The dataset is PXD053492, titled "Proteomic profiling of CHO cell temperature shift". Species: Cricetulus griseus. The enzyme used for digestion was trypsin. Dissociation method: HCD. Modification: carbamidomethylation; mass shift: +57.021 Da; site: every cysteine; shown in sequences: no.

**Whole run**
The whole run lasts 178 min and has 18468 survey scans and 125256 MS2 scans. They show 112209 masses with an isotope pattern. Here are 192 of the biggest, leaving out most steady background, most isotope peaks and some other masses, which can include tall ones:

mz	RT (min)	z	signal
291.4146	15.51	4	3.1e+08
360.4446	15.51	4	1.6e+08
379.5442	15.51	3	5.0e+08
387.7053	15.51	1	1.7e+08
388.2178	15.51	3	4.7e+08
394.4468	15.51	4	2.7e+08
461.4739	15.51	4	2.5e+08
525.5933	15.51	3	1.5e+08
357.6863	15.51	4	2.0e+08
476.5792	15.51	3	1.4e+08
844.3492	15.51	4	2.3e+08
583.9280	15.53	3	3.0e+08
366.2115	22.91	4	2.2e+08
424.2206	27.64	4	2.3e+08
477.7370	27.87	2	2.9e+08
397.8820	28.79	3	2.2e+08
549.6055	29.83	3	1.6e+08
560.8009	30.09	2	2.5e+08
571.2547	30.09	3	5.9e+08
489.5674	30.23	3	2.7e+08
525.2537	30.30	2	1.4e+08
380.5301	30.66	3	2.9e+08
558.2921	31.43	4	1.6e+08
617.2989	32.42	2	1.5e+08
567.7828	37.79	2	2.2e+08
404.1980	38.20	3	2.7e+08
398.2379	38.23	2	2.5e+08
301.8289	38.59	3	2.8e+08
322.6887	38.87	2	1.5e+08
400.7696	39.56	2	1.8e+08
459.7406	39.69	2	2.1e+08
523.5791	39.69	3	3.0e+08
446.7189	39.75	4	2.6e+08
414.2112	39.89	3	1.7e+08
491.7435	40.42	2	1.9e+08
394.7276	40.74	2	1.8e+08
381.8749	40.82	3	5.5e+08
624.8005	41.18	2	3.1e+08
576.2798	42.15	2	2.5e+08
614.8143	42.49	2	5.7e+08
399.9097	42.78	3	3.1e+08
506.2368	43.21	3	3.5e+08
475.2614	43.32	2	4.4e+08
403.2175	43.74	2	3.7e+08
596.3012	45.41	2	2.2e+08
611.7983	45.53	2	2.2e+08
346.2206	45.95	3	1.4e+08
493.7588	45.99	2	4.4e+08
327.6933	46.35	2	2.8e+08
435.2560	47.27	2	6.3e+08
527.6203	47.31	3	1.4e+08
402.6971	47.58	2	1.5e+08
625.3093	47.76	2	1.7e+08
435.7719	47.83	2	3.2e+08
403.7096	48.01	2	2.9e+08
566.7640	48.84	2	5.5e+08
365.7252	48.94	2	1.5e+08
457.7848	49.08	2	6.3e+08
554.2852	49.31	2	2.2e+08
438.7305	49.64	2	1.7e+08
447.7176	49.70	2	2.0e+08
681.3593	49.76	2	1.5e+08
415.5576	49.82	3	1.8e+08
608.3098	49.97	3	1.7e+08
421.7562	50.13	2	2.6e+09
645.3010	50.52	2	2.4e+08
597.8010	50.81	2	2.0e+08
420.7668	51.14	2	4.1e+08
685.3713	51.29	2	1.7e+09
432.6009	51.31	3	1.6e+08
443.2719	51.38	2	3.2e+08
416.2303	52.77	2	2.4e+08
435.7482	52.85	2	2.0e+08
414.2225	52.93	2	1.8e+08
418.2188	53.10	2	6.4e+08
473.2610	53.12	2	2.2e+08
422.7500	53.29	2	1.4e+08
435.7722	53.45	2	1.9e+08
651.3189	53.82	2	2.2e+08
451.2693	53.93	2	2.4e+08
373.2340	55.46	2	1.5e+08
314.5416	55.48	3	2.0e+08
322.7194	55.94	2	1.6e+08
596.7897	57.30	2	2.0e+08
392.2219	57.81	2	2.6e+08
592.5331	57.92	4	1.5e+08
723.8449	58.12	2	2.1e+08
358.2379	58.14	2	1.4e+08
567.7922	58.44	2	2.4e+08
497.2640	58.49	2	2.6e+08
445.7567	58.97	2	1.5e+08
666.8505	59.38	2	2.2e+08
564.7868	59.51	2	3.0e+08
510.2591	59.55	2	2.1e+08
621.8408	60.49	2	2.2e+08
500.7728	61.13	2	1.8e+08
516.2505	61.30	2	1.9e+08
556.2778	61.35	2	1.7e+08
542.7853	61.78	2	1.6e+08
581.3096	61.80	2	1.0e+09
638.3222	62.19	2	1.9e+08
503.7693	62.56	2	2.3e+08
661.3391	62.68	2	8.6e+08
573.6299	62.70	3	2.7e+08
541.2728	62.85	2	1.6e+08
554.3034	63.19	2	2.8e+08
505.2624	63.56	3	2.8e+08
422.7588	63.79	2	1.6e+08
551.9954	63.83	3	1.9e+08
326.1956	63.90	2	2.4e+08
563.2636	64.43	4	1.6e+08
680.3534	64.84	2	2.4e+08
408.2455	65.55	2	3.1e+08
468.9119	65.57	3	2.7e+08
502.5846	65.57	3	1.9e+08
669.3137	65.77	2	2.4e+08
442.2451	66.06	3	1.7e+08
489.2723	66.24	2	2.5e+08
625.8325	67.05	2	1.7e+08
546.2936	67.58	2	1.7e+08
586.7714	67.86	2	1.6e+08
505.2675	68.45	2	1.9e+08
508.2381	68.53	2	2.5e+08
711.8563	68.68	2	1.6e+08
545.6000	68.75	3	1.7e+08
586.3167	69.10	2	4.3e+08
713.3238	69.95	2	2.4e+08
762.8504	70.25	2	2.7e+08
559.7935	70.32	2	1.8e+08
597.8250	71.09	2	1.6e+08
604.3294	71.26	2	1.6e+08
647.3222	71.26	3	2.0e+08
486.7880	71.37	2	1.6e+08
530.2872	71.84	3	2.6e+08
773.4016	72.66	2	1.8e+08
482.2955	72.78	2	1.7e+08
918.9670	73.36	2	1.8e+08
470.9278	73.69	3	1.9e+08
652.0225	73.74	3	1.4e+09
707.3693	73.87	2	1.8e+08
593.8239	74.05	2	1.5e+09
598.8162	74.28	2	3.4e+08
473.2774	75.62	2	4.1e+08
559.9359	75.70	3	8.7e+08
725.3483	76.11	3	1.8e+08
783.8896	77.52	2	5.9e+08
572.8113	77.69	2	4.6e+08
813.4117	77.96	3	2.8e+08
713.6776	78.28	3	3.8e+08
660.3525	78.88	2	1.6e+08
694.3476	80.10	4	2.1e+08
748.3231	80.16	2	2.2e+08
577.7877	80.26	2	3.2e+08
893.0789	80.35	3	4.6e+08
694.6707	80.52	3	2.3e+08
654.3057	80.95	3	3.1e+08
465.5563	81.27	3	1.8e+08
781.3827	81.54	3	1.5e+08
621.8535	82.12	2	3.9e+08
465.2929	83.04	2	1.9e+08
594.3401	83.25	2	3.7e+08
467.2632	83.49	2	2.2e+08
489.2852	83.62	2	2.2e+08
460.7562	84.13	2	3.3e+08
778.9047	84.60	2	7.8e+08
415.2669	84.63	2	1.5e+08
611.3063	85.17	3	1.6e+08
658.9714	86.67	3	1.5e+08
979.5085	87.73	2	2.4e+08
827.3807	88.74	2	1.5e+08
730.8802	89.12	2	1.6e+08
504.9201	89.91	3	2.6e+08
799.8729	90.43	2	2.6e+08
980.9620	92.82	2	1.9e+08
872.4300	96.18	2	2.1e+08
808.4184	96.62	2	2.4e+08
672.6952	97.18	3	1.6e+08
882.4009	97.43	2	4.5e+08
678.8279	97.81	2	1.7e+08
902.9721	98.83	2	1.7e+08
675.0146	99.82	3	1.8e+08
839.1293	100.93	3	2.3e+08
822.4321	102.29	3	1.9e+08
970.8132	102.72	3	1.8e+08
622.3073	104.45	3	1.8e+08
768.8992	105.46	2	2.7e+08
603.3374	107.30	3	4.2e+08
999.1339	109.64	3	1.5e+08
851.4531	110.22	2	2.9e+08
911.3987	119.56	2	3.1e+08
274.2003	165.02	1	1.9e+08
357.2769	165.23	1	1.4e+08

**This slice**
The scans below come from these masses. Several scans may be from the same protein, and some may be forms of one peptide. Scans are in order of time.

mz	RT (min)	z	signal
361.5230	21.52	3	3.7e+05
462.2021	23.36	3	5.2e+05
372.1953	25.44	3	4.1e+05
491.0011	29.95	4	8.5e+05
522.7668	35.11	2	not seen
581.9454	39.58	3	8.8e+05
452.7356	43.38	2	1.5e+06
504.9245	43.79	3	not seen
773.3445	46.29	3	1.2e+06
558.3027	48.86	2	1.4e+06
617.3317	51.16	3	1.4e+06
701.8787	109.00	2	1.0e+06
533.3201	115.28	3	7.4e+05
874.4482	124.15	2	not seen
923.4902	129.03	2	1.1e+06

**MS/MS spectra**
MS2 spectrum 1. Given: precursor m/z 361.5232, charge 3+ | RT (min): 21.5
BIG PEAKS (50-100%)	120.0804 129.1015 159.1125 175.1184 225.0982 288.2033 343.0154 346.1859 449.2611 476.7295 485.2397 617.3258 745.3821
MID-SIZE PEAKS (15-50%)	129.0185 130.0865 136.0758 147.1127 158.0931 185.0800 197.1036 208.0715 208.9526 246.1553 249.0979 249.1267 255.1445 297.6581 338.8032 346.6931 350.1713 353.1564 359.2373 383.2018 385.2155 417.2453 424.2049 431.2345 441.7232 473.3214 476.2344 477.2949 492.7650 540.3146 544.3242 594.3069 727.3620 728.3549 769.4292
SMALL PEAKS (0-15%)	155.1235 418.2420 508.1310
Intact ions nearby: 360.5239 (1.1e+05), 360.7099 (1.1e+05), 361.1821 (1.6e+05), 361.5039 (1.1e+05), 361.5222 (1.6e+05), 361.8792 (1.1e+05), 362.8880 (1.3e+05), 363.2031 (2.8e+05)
First choice: LSHQAEELR
Conf.: 0.99
From: Golgin subfamily A member 4 isoform X2 (Golga4, A0A9J7FX88)
Annotation:
158.0931,y1-NH3
175.1184,y1
288.2033,y2
353.1564,int SHQ
417.2453,y3
441.7232,y7 2+
476.2344,y8-H2O 2+
476.7295,y8-NH3 2+
485.2397,y8 2+
617.3258,y5
728.3549,y6-NH3
745.3821,y6

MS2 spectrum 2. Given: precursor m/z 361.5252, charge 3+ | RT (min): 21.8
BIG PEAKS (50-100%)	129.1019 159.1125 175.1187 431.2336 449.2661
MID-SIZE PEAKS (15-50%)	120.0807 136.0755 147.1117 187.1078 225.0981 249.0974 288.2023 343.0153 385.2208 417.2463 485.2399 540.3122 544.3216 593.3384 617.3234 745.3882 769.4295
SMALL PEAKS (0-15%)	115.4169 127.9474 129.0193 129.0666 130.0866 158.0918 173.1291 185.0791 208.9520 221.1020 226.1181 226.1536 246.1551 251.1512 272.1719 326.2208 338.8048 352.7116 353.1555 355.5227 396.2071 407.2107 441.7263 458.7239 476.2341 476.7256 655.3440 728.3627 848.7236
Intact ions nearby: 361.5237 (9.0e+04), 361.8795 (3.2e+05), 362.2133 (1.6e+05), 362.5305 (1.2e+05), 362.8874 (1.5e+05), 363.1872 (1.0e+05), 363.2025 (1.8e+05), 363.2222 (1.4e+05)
The same precursor as scan 1 and at about the same time. Shared peaks include scan 1's y1, y2, y3, y5, y6, y7 2+ and y8 2+.
First choice: LSHQAEELR
Conf.: 0.99
From: Golgin subfamily A member 4 isoform X2 (Golga4, A0A9J7FX88)
Annotation:
158.0918,y1-NH3
173.1291,a2
175.1187,y1
288.2023,y2
353.1555,int SHQ
355.5227,prec-H2O 3+
417.2463,y3
441.7263,y7 2+
476.2341,y8-H2O 2+
476.7256,y8-NH3 2+
485.2399,y8 2+
617.3234,y5
728.3627,y6-NH3
745.3882,y6
Probably co-isolated: SVKPQLAQGR (3+, m/z 361.88): b2 187.1078, y4 431.2336, b5 540.3122, y5 544.3216, y7 769.4295

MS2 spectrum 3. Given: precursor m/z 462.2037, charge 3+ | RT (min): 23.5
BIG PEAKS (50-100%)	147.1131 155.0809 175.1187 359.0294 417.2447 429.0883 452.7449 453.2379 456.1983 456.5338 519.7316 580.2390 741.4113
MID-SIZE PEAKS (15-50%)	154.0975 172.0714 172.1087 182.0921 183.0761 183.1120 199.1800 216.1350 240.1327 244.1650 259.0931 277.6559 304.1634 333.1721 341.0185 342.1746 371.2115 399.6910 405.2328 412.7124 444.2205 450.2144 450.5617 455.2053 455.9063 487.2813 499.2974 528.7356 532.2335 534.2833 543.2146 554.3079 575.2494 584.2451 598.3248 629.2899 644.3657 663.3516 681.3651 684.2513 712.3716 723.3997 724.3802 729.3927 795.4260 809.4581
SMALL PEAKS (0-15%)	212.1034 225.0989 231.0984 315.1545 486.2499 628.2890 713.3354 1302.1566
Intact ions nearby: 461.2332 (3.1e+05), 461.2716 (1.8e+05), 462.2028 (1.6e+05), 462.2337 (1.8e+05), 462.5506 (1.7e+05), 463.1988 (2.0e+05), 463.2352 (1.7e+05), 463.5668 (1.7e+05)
First choice: QAEEEDEHLER
Conf.: 0.99
From: EH domain binding protein 1 (A0A8C2N4I8)
Annotation:
172.1087,a2
175.1187,y1
182.0921,b2-H2O
183.0761,b2-NH3
277.6559,y4 2+
304.1634,y2
333.1721,y5-H2O 2+
342.1746,y5 2+
399.6910,y6 2+
417.2447,y3
455.2053,y7-H2O 2+
456.1983,prec-H2O 3+
456.5338,prec-NH3 3+
519.7316,y8-H2O 2+
528.7356,y8 2+
554.3079,y4
584.2451,y9-H2O 2+
684.2513,b6-H2O

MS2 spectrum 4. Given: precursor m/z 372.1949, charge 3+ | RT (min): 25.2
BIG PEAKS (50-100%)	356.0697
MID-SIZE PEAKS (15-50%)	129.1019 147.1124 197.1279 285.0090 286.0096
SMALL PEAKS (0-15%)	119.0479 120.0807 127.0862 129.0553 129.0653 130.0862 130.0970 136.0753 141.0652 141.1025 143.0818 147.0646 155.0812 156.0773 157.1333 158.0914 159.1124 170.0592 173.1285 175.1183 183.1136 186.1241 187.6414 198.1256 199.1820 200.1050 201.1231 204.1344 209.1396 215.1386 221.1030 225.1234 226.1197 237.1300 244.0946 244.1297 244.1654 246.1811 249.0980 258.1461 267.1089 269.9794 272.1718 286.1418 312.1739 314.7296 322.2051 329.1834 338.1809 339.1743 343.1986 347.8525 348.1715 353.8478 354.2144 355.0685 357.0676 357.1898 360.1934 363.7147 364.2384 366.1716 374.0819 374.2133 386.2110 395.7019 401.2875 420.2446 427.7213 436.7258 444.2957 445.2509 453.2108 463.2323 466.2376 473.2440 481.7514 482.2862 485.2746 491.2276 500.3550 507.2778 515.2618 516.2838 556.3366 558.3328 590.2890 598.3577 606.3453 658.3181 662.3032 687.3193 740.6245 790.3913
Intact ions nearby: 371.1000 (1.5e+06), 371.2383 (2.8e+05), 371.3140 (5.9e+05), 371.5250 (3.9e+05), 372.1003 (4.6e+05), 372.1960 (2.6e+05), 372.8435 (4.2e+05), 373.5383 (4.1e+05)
First choice: ELEHVSSSVK
Conf.: 0.90
From: Golgin subfamily A member 4 isoform X2 (Golga4, A0A9J7FX88)
Annotation:
129.1019,y1-H2O
130.0862,y1-NH3
147.1124,y1
215.1386,a2
225.1234,b2-H2O
246.1811,y2
329.1834,y9 3+
348.1715,b6 2+
420.2446,y4
427.7213,y8-H2O 2+
436.7258,y8 2+
491.2276,b4-H2O
507.2778,y5
590.2890,b5-H2O
606.3453,y6

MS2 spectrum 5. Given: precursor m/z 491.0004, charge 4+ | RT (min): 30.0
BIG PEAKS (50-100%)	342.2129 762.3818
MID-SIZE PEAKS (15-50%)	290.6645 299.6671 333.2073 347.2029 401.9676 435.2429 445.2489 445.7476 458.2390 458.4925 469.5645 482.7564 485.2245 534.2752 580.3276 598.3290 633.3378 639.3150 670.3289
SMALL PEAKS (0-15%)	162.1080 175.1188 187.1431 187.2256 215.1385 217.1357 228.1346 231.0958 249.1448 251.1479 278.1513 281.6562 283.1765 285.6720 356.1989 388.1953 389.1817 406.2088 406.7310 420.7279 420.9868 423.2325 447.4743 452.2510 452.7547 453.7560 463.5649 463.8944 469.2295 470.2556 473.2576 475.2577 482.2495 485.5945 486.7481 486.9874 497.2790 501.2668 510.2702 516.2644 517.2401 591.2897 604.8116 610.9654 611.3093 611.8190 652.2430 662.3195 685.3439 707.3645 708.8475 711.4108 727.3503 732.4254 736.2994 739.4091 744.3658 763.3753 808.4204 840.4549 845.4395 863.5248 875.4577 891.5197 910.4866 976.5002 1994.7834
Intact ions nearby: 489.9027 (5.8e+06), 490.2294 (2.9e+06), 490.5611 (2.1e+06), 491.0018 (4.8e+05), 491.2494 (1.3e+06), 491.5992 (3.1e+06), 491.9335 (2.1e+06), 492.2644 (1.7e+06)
First choice: NLIEQLEQDKGMVITET
Conf.: 0.75
From: Golgin subfamily A member 4 isoform X2 (Golga4, A0A9J7FX88), if the peptide is right
Annotation:
228.1346,b2
231.0958,y2-H2O
452.2510,b4-H2O
470.2556,b4
486.7481,prec-NH3 4+
598.3290,b5
711.4108,b6
840.4549,b7

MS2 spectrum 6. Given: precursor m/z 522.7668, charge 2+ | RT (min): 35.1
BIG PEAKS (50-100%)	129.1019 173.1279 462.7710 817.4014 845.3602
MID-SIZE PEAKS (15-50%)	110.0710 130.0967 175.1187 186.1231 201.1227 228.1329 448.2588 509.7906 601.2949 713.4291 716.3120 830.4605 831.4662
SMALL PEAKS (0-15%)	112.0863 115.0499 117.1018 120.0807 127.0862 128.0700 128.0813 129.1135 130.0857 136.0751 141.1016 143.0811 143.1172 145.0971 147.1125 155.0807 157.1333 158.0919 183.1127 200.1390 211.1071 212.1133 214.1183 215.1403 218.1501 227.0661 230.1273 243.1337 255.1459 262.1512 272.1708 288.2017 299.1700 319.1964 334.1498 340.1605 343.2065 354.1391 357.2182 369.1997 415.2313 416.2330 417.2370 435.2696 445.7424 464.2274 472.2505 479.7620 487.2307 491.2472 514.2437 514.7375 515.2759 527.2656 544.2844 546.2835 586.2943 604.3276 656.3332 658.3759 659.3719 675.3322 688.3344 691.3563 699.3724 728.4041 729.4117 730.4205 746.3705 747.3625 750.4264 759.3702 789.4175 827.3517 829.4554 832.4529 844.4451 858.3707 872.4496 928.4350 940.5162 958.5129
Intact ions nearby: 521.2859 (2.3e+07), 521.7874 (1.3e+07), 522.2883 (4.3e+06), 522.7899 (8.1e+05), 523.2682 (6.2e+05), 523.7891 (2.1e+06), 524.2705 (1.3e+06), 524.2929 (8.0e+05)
First choice: VQAAEEELR
Conf.: 0.90
From: Golgin subfamily A member 4 isoform X2 (Golga4, A0A9J7FX88)
Annotation:
112.0863,R-NH3 immonium
129.1135,R immonium
158.0919,y1-NH3
175.1187,y1
200.1390,a2
211.1071,b2-NH3
228.1329,b2
288.2017,y2
299.1700,b3
464.2274,y8-H2O 2+
546.2835,y4
675.3322,y5
746.3705,y6
817.4014,y7
928.4350,y8-NH3
Probably co-isolated: SLEDEEAPR (2+, m/z 523.24): b2 201.1227, y2 272.1708, y3 343.2065, y4 472.2505, y5 601.2949, y7 845.3602

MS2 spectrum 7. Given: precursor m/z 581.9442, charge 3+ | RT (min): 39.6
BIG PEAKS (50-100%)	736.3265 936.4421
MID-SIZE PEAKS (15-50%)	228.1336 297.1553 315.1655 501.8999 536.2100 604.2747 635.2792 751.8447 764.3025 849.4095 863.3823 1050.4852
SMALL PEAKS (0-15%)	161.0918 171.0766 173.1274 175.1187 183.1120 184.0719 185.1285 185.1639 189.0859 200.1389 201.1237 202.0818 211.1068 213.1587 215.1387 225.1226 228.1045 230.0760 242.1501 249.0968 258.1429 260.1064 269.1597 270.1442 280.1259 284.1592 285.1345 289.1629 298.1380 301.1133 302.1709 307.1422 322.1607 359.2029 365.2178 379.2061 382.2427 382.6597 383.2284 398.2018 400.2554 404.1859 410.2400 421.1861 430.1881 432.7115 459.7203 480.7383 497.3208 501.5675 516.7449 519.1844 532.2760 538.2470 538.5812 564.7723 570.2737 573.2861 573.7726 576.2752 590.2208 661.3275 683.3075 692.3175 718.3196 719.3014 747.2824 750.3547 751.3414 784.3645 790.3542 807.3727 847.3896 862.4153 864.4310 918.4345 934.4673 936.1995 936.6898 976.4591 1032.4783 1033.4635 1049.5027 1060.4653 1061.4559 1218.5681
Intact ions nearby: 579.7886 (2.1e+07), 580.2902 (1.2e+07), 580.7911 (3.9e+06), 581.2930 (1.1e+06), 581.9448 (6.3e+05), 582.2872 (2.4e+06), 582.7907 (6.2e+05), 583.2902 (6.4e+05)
First choice: LQHFEELGEEKDNR
Conf.: 0.99
From: Golgin subfamily A member 4 isoform X2 (Golga4, A0A9J7FX88)
Annotation:
175.1187,y1
225.1226,b2-NH3
242.1501,b2
289.1629,y2
322.1607,y5-H2O 2+
379.2061,b3
404.1859,y3
480.7383,y8 2+
501.5675,y12 3+
501.8999,y12 3+ iso1
532.2760,y4
576.2752,prec-NH3 3+
661.3275,y5
683.3075,y11 2+
751.8447,y12 2+
784.3645,b6
790.3542,y6
807.3727,y13-NH3 2+
847.3896,y7
936.4421,b8-H2O
1218.5681,y10
Probably co-isolated: STLVCPECAK (2+, m/z 582.77): b2 189.0859, b3 302.1709, y5 604.2747, y6 764.3025, y8 976.4591

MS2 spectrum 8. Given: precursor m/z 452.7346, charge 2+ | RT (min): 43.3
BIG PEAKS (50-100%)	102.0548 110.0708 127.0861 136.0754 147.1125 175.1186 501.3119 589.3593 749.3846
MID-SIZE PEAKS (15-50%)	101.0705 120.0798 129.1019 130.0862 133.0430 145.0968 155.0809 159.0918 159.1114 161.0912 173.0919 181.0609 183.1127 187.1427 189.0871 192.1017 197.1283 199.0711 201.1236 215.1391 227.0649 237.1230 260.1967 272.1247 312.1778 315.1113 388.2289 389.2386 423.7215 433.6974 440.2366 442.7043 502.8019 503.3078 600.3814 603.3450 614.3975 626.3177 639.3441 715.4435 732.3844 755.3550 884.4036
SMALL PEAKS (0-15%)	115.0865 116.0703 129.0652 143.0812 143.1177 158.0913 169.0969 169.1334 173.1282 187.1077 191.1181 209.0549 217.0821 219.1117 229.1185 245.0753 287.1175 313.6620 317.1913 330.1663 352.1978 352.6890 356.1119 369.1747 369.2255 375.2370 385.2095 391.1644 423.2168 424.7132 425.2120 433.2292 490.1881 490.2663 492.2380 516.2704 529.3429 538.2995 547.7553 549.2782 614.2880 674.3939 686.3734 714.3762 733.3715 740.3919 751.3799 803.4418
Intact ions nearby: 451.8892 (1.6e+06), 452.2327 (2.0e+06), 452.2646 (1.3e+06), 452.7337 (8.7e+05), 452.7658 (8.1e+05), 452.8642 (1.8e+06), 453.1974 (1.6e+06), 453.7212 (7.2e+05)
First choice: TAEIDSLR
Conf.: 0.90
From: Golgin subfamily A member 4 isoform X2 (Golga4, A0A9J7FX88)
Annotation:
102.0548,E immonium
145.0968,a2
155.0809,b2-H2O
158.0913,y1-NH3
173.0919,b2
175.1186,y1
237.1230,y4-NH3 2+
375.2370,y3
490.2663,y4
603.3450,y5
714.3762,y6-H2O
732.3844,y6
803.4418,y7
Probably co-isolated: GPCSLEIK (2+, m/z 452.23): y1 147.1125, y2 260.1967, b3 315.1113, y3 389.2386, y5 589.3593, y6 749.3846

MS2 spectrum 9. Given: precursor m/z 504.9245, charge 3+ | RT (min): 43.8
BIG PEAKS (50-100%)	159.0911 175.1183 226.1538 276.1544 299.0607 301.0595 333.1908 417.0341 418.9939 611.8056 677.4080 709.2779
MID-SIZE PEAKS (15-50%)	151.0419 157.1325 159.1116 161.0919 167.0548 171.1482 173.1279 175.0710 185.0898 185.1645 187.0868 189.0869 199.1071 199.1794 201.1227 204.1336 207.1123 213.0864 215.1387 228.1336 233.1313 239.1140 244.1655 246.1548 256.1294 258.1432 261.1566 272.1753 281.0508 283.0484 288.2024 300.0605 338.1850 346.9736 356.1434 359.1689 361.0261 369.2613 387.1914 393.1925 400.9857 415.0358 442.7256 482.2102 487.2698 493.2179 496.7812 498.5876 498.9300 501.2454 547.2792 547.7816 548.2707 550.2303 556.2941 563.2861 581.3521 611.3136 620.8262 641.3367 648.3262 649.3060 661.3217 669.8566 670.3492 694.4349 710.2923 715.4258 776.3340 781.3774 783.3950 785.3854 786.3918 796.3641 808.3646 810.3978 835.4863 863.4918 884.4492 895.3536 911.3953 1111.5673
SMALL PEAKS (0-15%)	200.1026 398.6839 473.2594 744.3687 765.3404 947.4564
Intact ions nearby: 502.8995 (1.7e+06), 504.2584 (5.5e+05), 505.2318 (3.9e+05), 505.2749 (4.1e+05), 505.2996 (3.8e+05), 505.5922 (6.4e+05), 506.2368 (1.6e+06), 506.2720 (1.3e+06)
First choice: SSVQQVTHQLEEK
Conf.: 0.90
From: Golgin subfamily A member 4 isoform X2 (Golga4, A0A9J7FX88)
Annotation:
175.0710,b2
256.1294,b3-H2O
258.1432,y2-H2O
276.1544,y2
387.1914,y3-H2O
442.7256,y7 2+
498.9300,prec-H2O 3+
547.2792,y9-H2O 2+
547.7816,y9-NH3 2+
556.2941,y9 2+
611.3136,b6-H2O
611.8056,y10-NH3 2+
669.8566,y11 2+
783.3950,y6
884.4492,y7
1111.5673,y9

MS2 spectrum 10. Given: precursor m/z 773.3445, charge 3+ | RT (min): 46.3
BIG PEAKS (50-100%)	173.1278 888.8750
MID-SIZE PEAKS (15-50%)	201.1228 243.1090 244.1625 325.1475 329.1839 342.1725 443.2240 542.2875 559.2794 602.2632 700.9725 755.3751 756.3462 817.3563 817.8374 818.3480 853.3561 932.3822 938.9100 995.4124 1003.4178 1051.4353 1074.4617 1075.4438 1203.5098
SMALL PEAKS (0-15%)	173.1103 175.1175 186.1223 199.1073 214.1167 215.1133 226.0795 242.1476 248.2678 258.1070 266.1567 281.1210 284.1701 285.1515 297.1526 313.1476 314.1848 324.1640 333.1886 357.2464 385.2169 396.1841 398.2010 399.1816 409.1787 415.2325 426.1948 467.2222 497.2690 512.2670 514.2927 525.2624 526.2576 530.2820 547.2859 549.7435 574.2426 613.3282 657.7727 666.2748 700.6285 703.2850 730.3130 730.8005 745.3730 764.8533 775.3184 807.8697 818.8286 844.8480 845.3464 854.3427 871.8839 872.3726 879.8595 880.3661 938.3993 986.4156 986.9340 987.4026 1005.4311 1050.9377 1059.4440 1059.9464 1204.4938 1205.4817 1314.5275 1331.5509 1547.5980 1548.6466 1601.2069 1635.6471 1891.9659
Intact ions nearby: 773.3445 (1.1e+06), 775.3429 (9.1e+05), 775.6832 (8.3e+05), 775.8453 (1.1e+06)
First choice: SIQNVAASSEQEAADSQGCTHK
Conf.: 0.99
From: Golgin subfamily A member 4 isoform X2 (Golga4, A0A9J7FX88)
Annotation:
173.1278,a2
186.1223,int NV-CO
201.1228,b2
214.1167,int NV
215.1133,int QN-CO
242.1476,int IQ
243.1090,int QN
258.1070,int EQ
266.1567,y2-H2O
284.1701,y2
285.1515,int NVA
329.1839,b3
342.1725,int QNV
385.2169,y3
409.1787,y7 2+
426.1948,b4-NH3
443.2240,b4
514.2927,a5
525.2624,b5-NH3
542.2875,b5
602.2632,y5
613.3282,b6
657.7727,y12-NH3 2+
666.2748,y12 2+
730.3130,y6
730.8005,y13 2+
817.3563,y7
817.8374,y15 2+
844.8480,y16-NH3 2+
845.3464,y16-NH3 2+ iso1
853.3561,y16 2+
879.8595,y17-H2O 2+
880.3661,y17-NH3 2+
888.8750,y17 2+
932.3822,y8
938.3993,y18 2+
986.4156,y9-NH3
986.9340,y19-NH3 2+
995.4124,y19 2+
1003.4178,y9
1050.9377,y20-NH3 2+
1051.4353,y20-NH3 2+ iso1
1059.4440,y20 2+
1059.9464,y20 2+ iso1
1074.4617,y10
1203.5098,y11
1314.5275,y12-NH3
1331.5509,y12
1547.5980,y14

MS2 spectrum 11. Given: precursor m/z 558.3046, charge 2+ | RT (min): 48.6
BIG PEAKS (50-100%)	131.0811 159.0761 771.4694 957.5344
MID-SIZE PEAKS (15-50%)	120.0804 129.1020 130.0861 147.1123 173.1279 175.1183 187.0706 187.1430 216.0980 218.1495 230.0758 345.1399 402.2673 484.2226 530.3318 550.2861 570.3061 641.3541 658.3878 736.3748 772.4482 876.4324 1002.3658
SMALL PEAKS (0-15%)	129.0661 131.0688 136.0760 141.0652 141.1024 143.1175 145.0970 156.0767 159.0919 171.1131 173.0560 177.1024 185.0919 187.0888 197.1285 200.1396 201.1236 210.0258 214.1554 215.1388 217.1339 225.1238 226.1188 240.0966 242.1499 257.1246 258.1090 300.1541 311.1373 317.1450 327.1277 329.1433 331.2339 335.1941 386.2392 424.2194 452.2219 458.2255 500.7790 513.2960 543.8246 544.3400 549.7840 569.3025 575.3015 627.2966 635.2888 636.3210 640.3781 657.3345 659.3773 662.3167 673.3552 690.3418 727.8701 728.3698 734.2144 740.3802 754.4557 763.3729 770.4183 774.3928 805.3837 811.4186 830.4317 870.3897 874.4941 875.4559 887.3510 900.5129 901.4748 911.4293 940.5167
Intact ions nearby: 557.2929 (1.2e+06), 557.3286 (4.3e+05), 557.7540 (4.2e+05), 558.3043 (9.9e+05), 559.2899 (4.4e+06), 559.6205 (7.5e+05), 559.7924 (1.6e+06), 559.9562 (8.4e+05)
First choice: SAGELQQALAK
Conf.: 0.99
From: Golgin subfamily A member 4 isoform X2 (Golga4, A0A9J7FX88)
Annotation:
129.0661,int AG
129.1020,y1-H2O
130.0861,y1-NH3
131.0811,a2
141.0652,b2-H2O
147.1123,y1
159.0761,b2
187.0706,int GE
200.1396,y2-H2O
201.1236,y2-NH3
214.1554,int LQ-CO
216.0980,b3
218.1495,y2
240.0966,int AGE-H2O
242.1499,int LQ
257.1246,int QQ
258.1090,int AGE
300.1541,int GEL
317.1450,a4
327.1277,b4-H2O
331.2339,y3
345.1399,b4
386.2392,y7 2+
402.2673,y4
458.2255,b5
530.3318,y5
641.3541,y6-NH3
658.3878,y6
771.4694,y7
900.5129,y8
940.5167,y9-NH3
957.5344,y9

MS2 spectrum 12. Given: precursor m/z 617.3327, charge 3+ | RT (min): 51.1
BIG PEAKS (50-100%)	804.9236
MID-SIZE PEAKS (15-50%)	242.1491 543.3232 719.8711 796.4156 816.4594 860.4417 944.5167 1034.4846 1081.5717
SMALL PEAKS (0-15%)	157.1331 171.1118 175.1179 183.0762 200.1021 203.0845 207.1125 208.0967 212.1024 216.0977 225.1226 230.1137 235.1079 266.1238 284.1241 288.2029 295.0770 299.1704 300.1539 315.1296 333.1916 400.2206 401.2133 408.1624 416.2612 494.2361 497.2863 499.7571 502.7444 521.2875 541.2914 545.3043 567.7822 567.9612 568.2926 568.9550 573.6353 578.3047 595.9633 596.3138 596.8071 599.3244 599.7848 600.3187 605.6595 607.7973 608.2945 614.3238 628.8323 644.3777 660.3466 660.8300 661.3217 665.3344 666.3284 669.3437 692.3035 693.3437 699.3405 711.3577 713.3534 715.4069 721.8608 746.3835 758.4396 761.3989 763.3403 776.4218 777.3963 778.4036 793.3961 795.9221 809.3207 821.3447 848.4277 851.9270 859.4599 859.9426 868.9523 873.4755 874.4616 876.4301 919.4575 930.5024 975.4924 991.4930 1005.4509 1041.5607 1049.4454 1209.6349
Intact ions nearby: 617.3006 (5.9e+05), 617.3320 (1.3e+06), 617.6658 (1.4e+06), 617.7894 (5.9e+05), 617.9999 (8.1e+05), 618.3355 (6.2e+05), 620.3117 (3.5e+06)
First choice: LQGLTQQHQTAVEQLR
Conf.: 0.99
From: Golgin subfamily A member 4 isoform X2 (Golga4, A0A9J7FX88)
Annotation:
171.1118,int GL
175.1179,y1
212.1024,int TQ-H2O
225.1226,b2-NH3
230.1137,int TQ
242.1491,b2
266.1238,int QH
288.2029,y2
299.1704,b3
300.1539,int AVE
400.2206,y7-NH3 2+
416.2612,y3
541.2914,y9 2+
545.3043,y4
568.2926,b10 2+
596.3138,y10-H2O 2+
596.8071,y10-NH3 2+
644.3777,y5
660.3466,y11-H2O 2+
660.8300,y11-NH3 2+
669.3437,y11 2+
711.3577,y12-NH3 2+
715.4069,y6
719.8711,y12 2+
776.4218,y13 2+
795.9221,y14-H2O 2+
796.4156,y14-NH3 2+
804.9236,y14 2+
816.4594,y7
859.9426,y15-H2O 2+
860.4417,y15-NH3 2+
868.9523,y15 2+
944.5167,y8
1081.5717,y9
1209.6349,y10
Probably co-isolated: AQDASFNVPER (2+, m/z 617.29): b2 200.1021, b3 315.1296, y3 401.2133, y5 614.3238, y7 848.4277, y8 919.4575, y9 1034.4846

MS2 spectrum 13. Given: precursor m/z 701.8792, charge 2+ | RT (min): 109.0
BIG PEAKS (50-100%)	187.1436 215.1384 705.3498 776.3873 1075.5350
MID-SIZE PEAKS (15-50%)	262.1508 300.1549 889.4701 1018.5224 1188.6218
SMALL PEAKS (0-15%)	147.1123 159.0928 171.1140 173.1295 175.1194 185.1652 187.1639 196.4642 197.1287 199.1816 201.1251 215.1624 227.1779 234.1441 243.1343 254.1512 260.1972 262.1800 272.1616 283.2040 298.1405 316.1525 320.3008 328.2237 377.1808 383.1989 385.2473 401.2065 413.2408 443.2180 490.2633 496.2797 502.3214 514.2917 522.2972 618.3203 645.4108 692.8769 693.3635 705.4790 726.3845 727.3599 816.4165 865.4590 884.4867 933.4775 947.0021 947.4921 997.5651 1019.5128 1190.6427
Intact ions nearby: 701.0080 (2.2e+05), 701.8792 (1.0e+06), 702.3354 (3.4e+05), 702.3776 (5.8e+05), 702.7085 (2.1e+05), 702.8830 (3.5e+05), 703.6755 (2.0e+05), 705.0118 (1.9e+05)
First choice: TLLGELASQLDSR
Conf.: 0.99
From: Golgin subfamily A member 4 isoform X2 (Golga4, A0A9J7FX88)
Annotation:
171.1140,int LG
175.1194,y1
187.1436,a2
197.1287,b2-H2O
215.1384,b2
243.1343,int EL
254.1512,int LAS-H2O
262.1508,y2
272.1616,int LAS
298.1405,int LDS-H2O
300.1549,int LGE
316.1525,int LDS
328.2237,b3
377.1808,y3
385.2473,b4
413.2408,int LLGE
490.2633,y4
496.2797,b5-H2O
514.2917,b5
618.3203,y5
692.8769,prec-H2O 2+
693.3635,prec-NH3 2+
705.3498,y6
776.3873,y7
889.4701,y8
1018.5224,y9
1075.5350,y10
1188.6218,y11

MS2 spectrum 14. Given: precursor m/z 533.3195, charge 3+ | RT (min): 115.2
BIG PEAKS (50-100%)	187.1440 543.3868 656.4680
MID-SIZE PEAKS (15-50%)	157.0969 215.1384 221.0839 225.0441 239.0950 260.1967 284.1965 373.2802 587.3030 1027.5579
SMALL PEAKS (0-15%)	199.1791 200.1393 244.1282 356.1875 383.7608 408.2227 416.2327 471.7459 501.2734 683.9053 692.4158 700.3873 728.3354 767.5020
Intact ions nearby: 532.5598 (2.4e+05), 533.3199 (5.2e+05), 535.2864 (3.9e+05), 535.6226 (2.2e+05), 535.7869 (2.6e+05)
First choice: TLKDELNQLGLLLK
Conf.: 0.99
From: Golgin subfamily A member 4 isoform X2 (Golga4, A0A9J7FX88)
Annotation:
187.1440,y3 2+
215.1384,b2
244.1282,int KD
260.1967,y2
284.1965,int LGL
373.2802,y3
471.7459,b8 2+
543.3868,y5
587.3030,b5
656.4680,y6
683.9053,y12-NH3 2+
692.4158,y12 2+
700.3873,b6
767.5020,y7-NH3

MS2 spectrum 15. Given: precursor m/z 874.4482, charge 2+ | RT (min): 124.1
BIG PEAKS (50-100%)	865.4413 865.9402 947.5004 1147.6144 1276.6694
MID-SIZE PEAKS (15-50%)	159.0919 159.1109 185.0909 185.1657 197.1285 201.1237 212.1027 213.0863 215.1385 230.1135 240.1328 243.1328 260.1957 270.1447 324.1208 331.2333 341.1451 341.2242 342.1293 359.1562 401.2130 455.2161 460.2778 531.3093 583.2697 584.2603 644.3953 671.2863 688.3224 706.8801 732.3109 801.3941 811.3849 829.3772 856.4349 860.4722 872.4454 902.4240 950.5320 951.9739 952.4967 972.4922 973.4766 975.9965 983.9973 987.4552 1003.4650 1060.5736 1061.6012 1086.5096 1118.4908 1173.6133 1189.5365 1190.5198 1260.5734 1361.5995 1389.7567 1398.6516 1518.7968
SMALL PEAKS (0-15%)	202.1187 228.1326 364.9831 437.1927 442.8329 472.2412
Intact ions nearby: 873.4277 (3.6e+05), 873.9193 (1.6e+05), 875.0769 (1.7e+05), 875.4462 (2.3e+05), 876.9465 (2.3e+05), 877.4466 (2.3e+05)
First choice: QTELESLSSELAEALK
Conf.: 0.99
From: Golgin subfamily A member 4 isoform X2 (Golga4, A0A9J7FX88)
Annotation:
201.1237,int SL
202.1187,a2
212.1027,b2-H2O
213.0863,b2-NH3
215.1385,int EL-CO
230.1135,b2
243.1328,int EL
260.1957,y2
331.2333,y3
341.1451,b3-H2O
342.1293,b3-NH3
359.1562,b3
455.2161,b4-NH3
460.2778,y4
472.2412,b4
531.3093,y5
583.2697,b5-H2O
584.2603,b5-NH3
644.3953,y6
671.2863,b6-NH3
688.3224,b6
801.3941,b7
860.4722,y8
865.4413,prec-H2O 2+
865.9402,prec-NH3 2+
947.5004,y9
1060.5736,y10
1086.5096,b10-H2O
1147.6144,y11
1276.6694,y12
1389.7567,y13
1518.7968,y14

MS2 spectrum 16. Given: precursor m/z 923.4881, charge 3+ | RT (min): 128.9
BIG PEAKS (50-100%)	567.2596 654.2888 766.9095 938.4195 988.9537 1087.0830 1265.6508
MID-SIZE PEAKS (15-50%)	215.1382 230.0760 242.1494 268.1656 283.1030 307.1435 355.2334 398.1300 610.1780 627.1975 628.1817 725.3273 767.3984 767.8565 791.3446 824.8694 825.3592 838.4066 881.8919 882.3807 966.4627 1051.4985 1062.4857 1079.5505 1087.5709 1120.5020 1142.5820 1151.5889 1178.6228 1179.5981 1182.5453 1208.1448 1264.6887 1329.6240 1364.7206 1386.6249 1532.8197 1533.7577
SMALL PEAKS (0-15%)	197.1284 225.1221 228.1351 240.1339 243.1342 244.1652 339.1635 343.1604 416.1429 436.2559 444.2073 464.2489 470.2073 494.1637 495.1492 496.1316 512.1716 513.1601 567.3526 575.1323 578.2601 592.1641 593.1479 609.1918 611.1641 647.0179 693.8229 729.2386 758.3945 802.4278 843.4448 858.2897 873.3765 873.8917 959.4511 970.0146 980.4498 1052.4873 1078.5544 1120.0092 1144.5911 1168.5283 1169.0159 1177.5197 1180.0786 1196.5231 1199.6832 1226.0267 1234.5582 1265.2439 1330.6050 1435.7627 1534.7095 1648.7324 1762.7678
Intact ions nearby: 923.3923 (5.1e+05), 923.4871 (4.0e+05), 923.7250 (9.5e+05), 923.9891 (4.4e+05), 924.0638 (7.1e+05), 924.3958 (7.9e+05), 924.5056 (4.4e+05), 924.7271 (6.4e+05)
First choice: unknown
Seems to contain ions of: EGNDNDFTLNDFGFMIFHSPYCK (3+, m/z 923.39): y2 307.1435, b4 416.1429, y3 470.2073, y4 567.2596, y5 654.2888, y7 938.4195, y8 1051.4985, y9 1182.5453, y11 1386.6249, y13 1648.7324, y14 1762.7678

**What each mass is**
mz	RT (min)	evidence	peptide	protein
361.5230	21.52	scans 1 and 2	LSHQAEELR	Golga4
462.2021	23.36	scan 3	QAEEEDEHLER	EH domain binding protein 1 (A0A8C2N4I8)
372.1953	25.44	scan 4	ELEHVSSSVK	Golga4
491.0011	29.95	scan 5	NLIEQLEQDKGMVITET (uncertain)	Golga4, if the peptide is right
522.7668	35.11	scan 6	VQAAEEELR	Golga4
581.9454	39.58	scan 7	LQHFEELGEEKDNR	Golga4
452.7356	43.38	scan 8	TAEIDSLR	Golga4
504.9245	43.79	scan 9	SSVQQVTHQLEEK	Golga4
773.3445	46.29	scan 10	SIQNVAASSEQEAADSQGCTHK	Golga4
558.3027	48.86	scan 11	SAGELQQALAK	Golga4
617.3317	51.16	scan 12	LQGLTQQHQTAVEQLR	Golga4
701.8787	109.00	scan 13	TLLGELASQLDSR	Golga4
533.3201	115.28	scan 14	TLKDELNQLGLLLK	Golga4
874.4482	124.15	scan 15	QTELESLSSELAEALK	Golga4
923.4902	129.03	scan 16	unknown	-

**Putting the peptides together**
- Scans 1, 2, 4, 6, 7, 8, 9, 10, 11, 12, 13, 14 and 15: 12 peptides of Golgin subfamily A member 4 isoform X2 (Golga4, A0A9J7FX88). These scans cover residues 686-701, 738-753, 808-821, 844-854, 1097-1105, 1224-1232, 1254-1266, 1336-1348, 1412-1419, 1612-1625, 1653-1662 and 1757-1778 of its 2271 residues. Scan 5 may belong here too.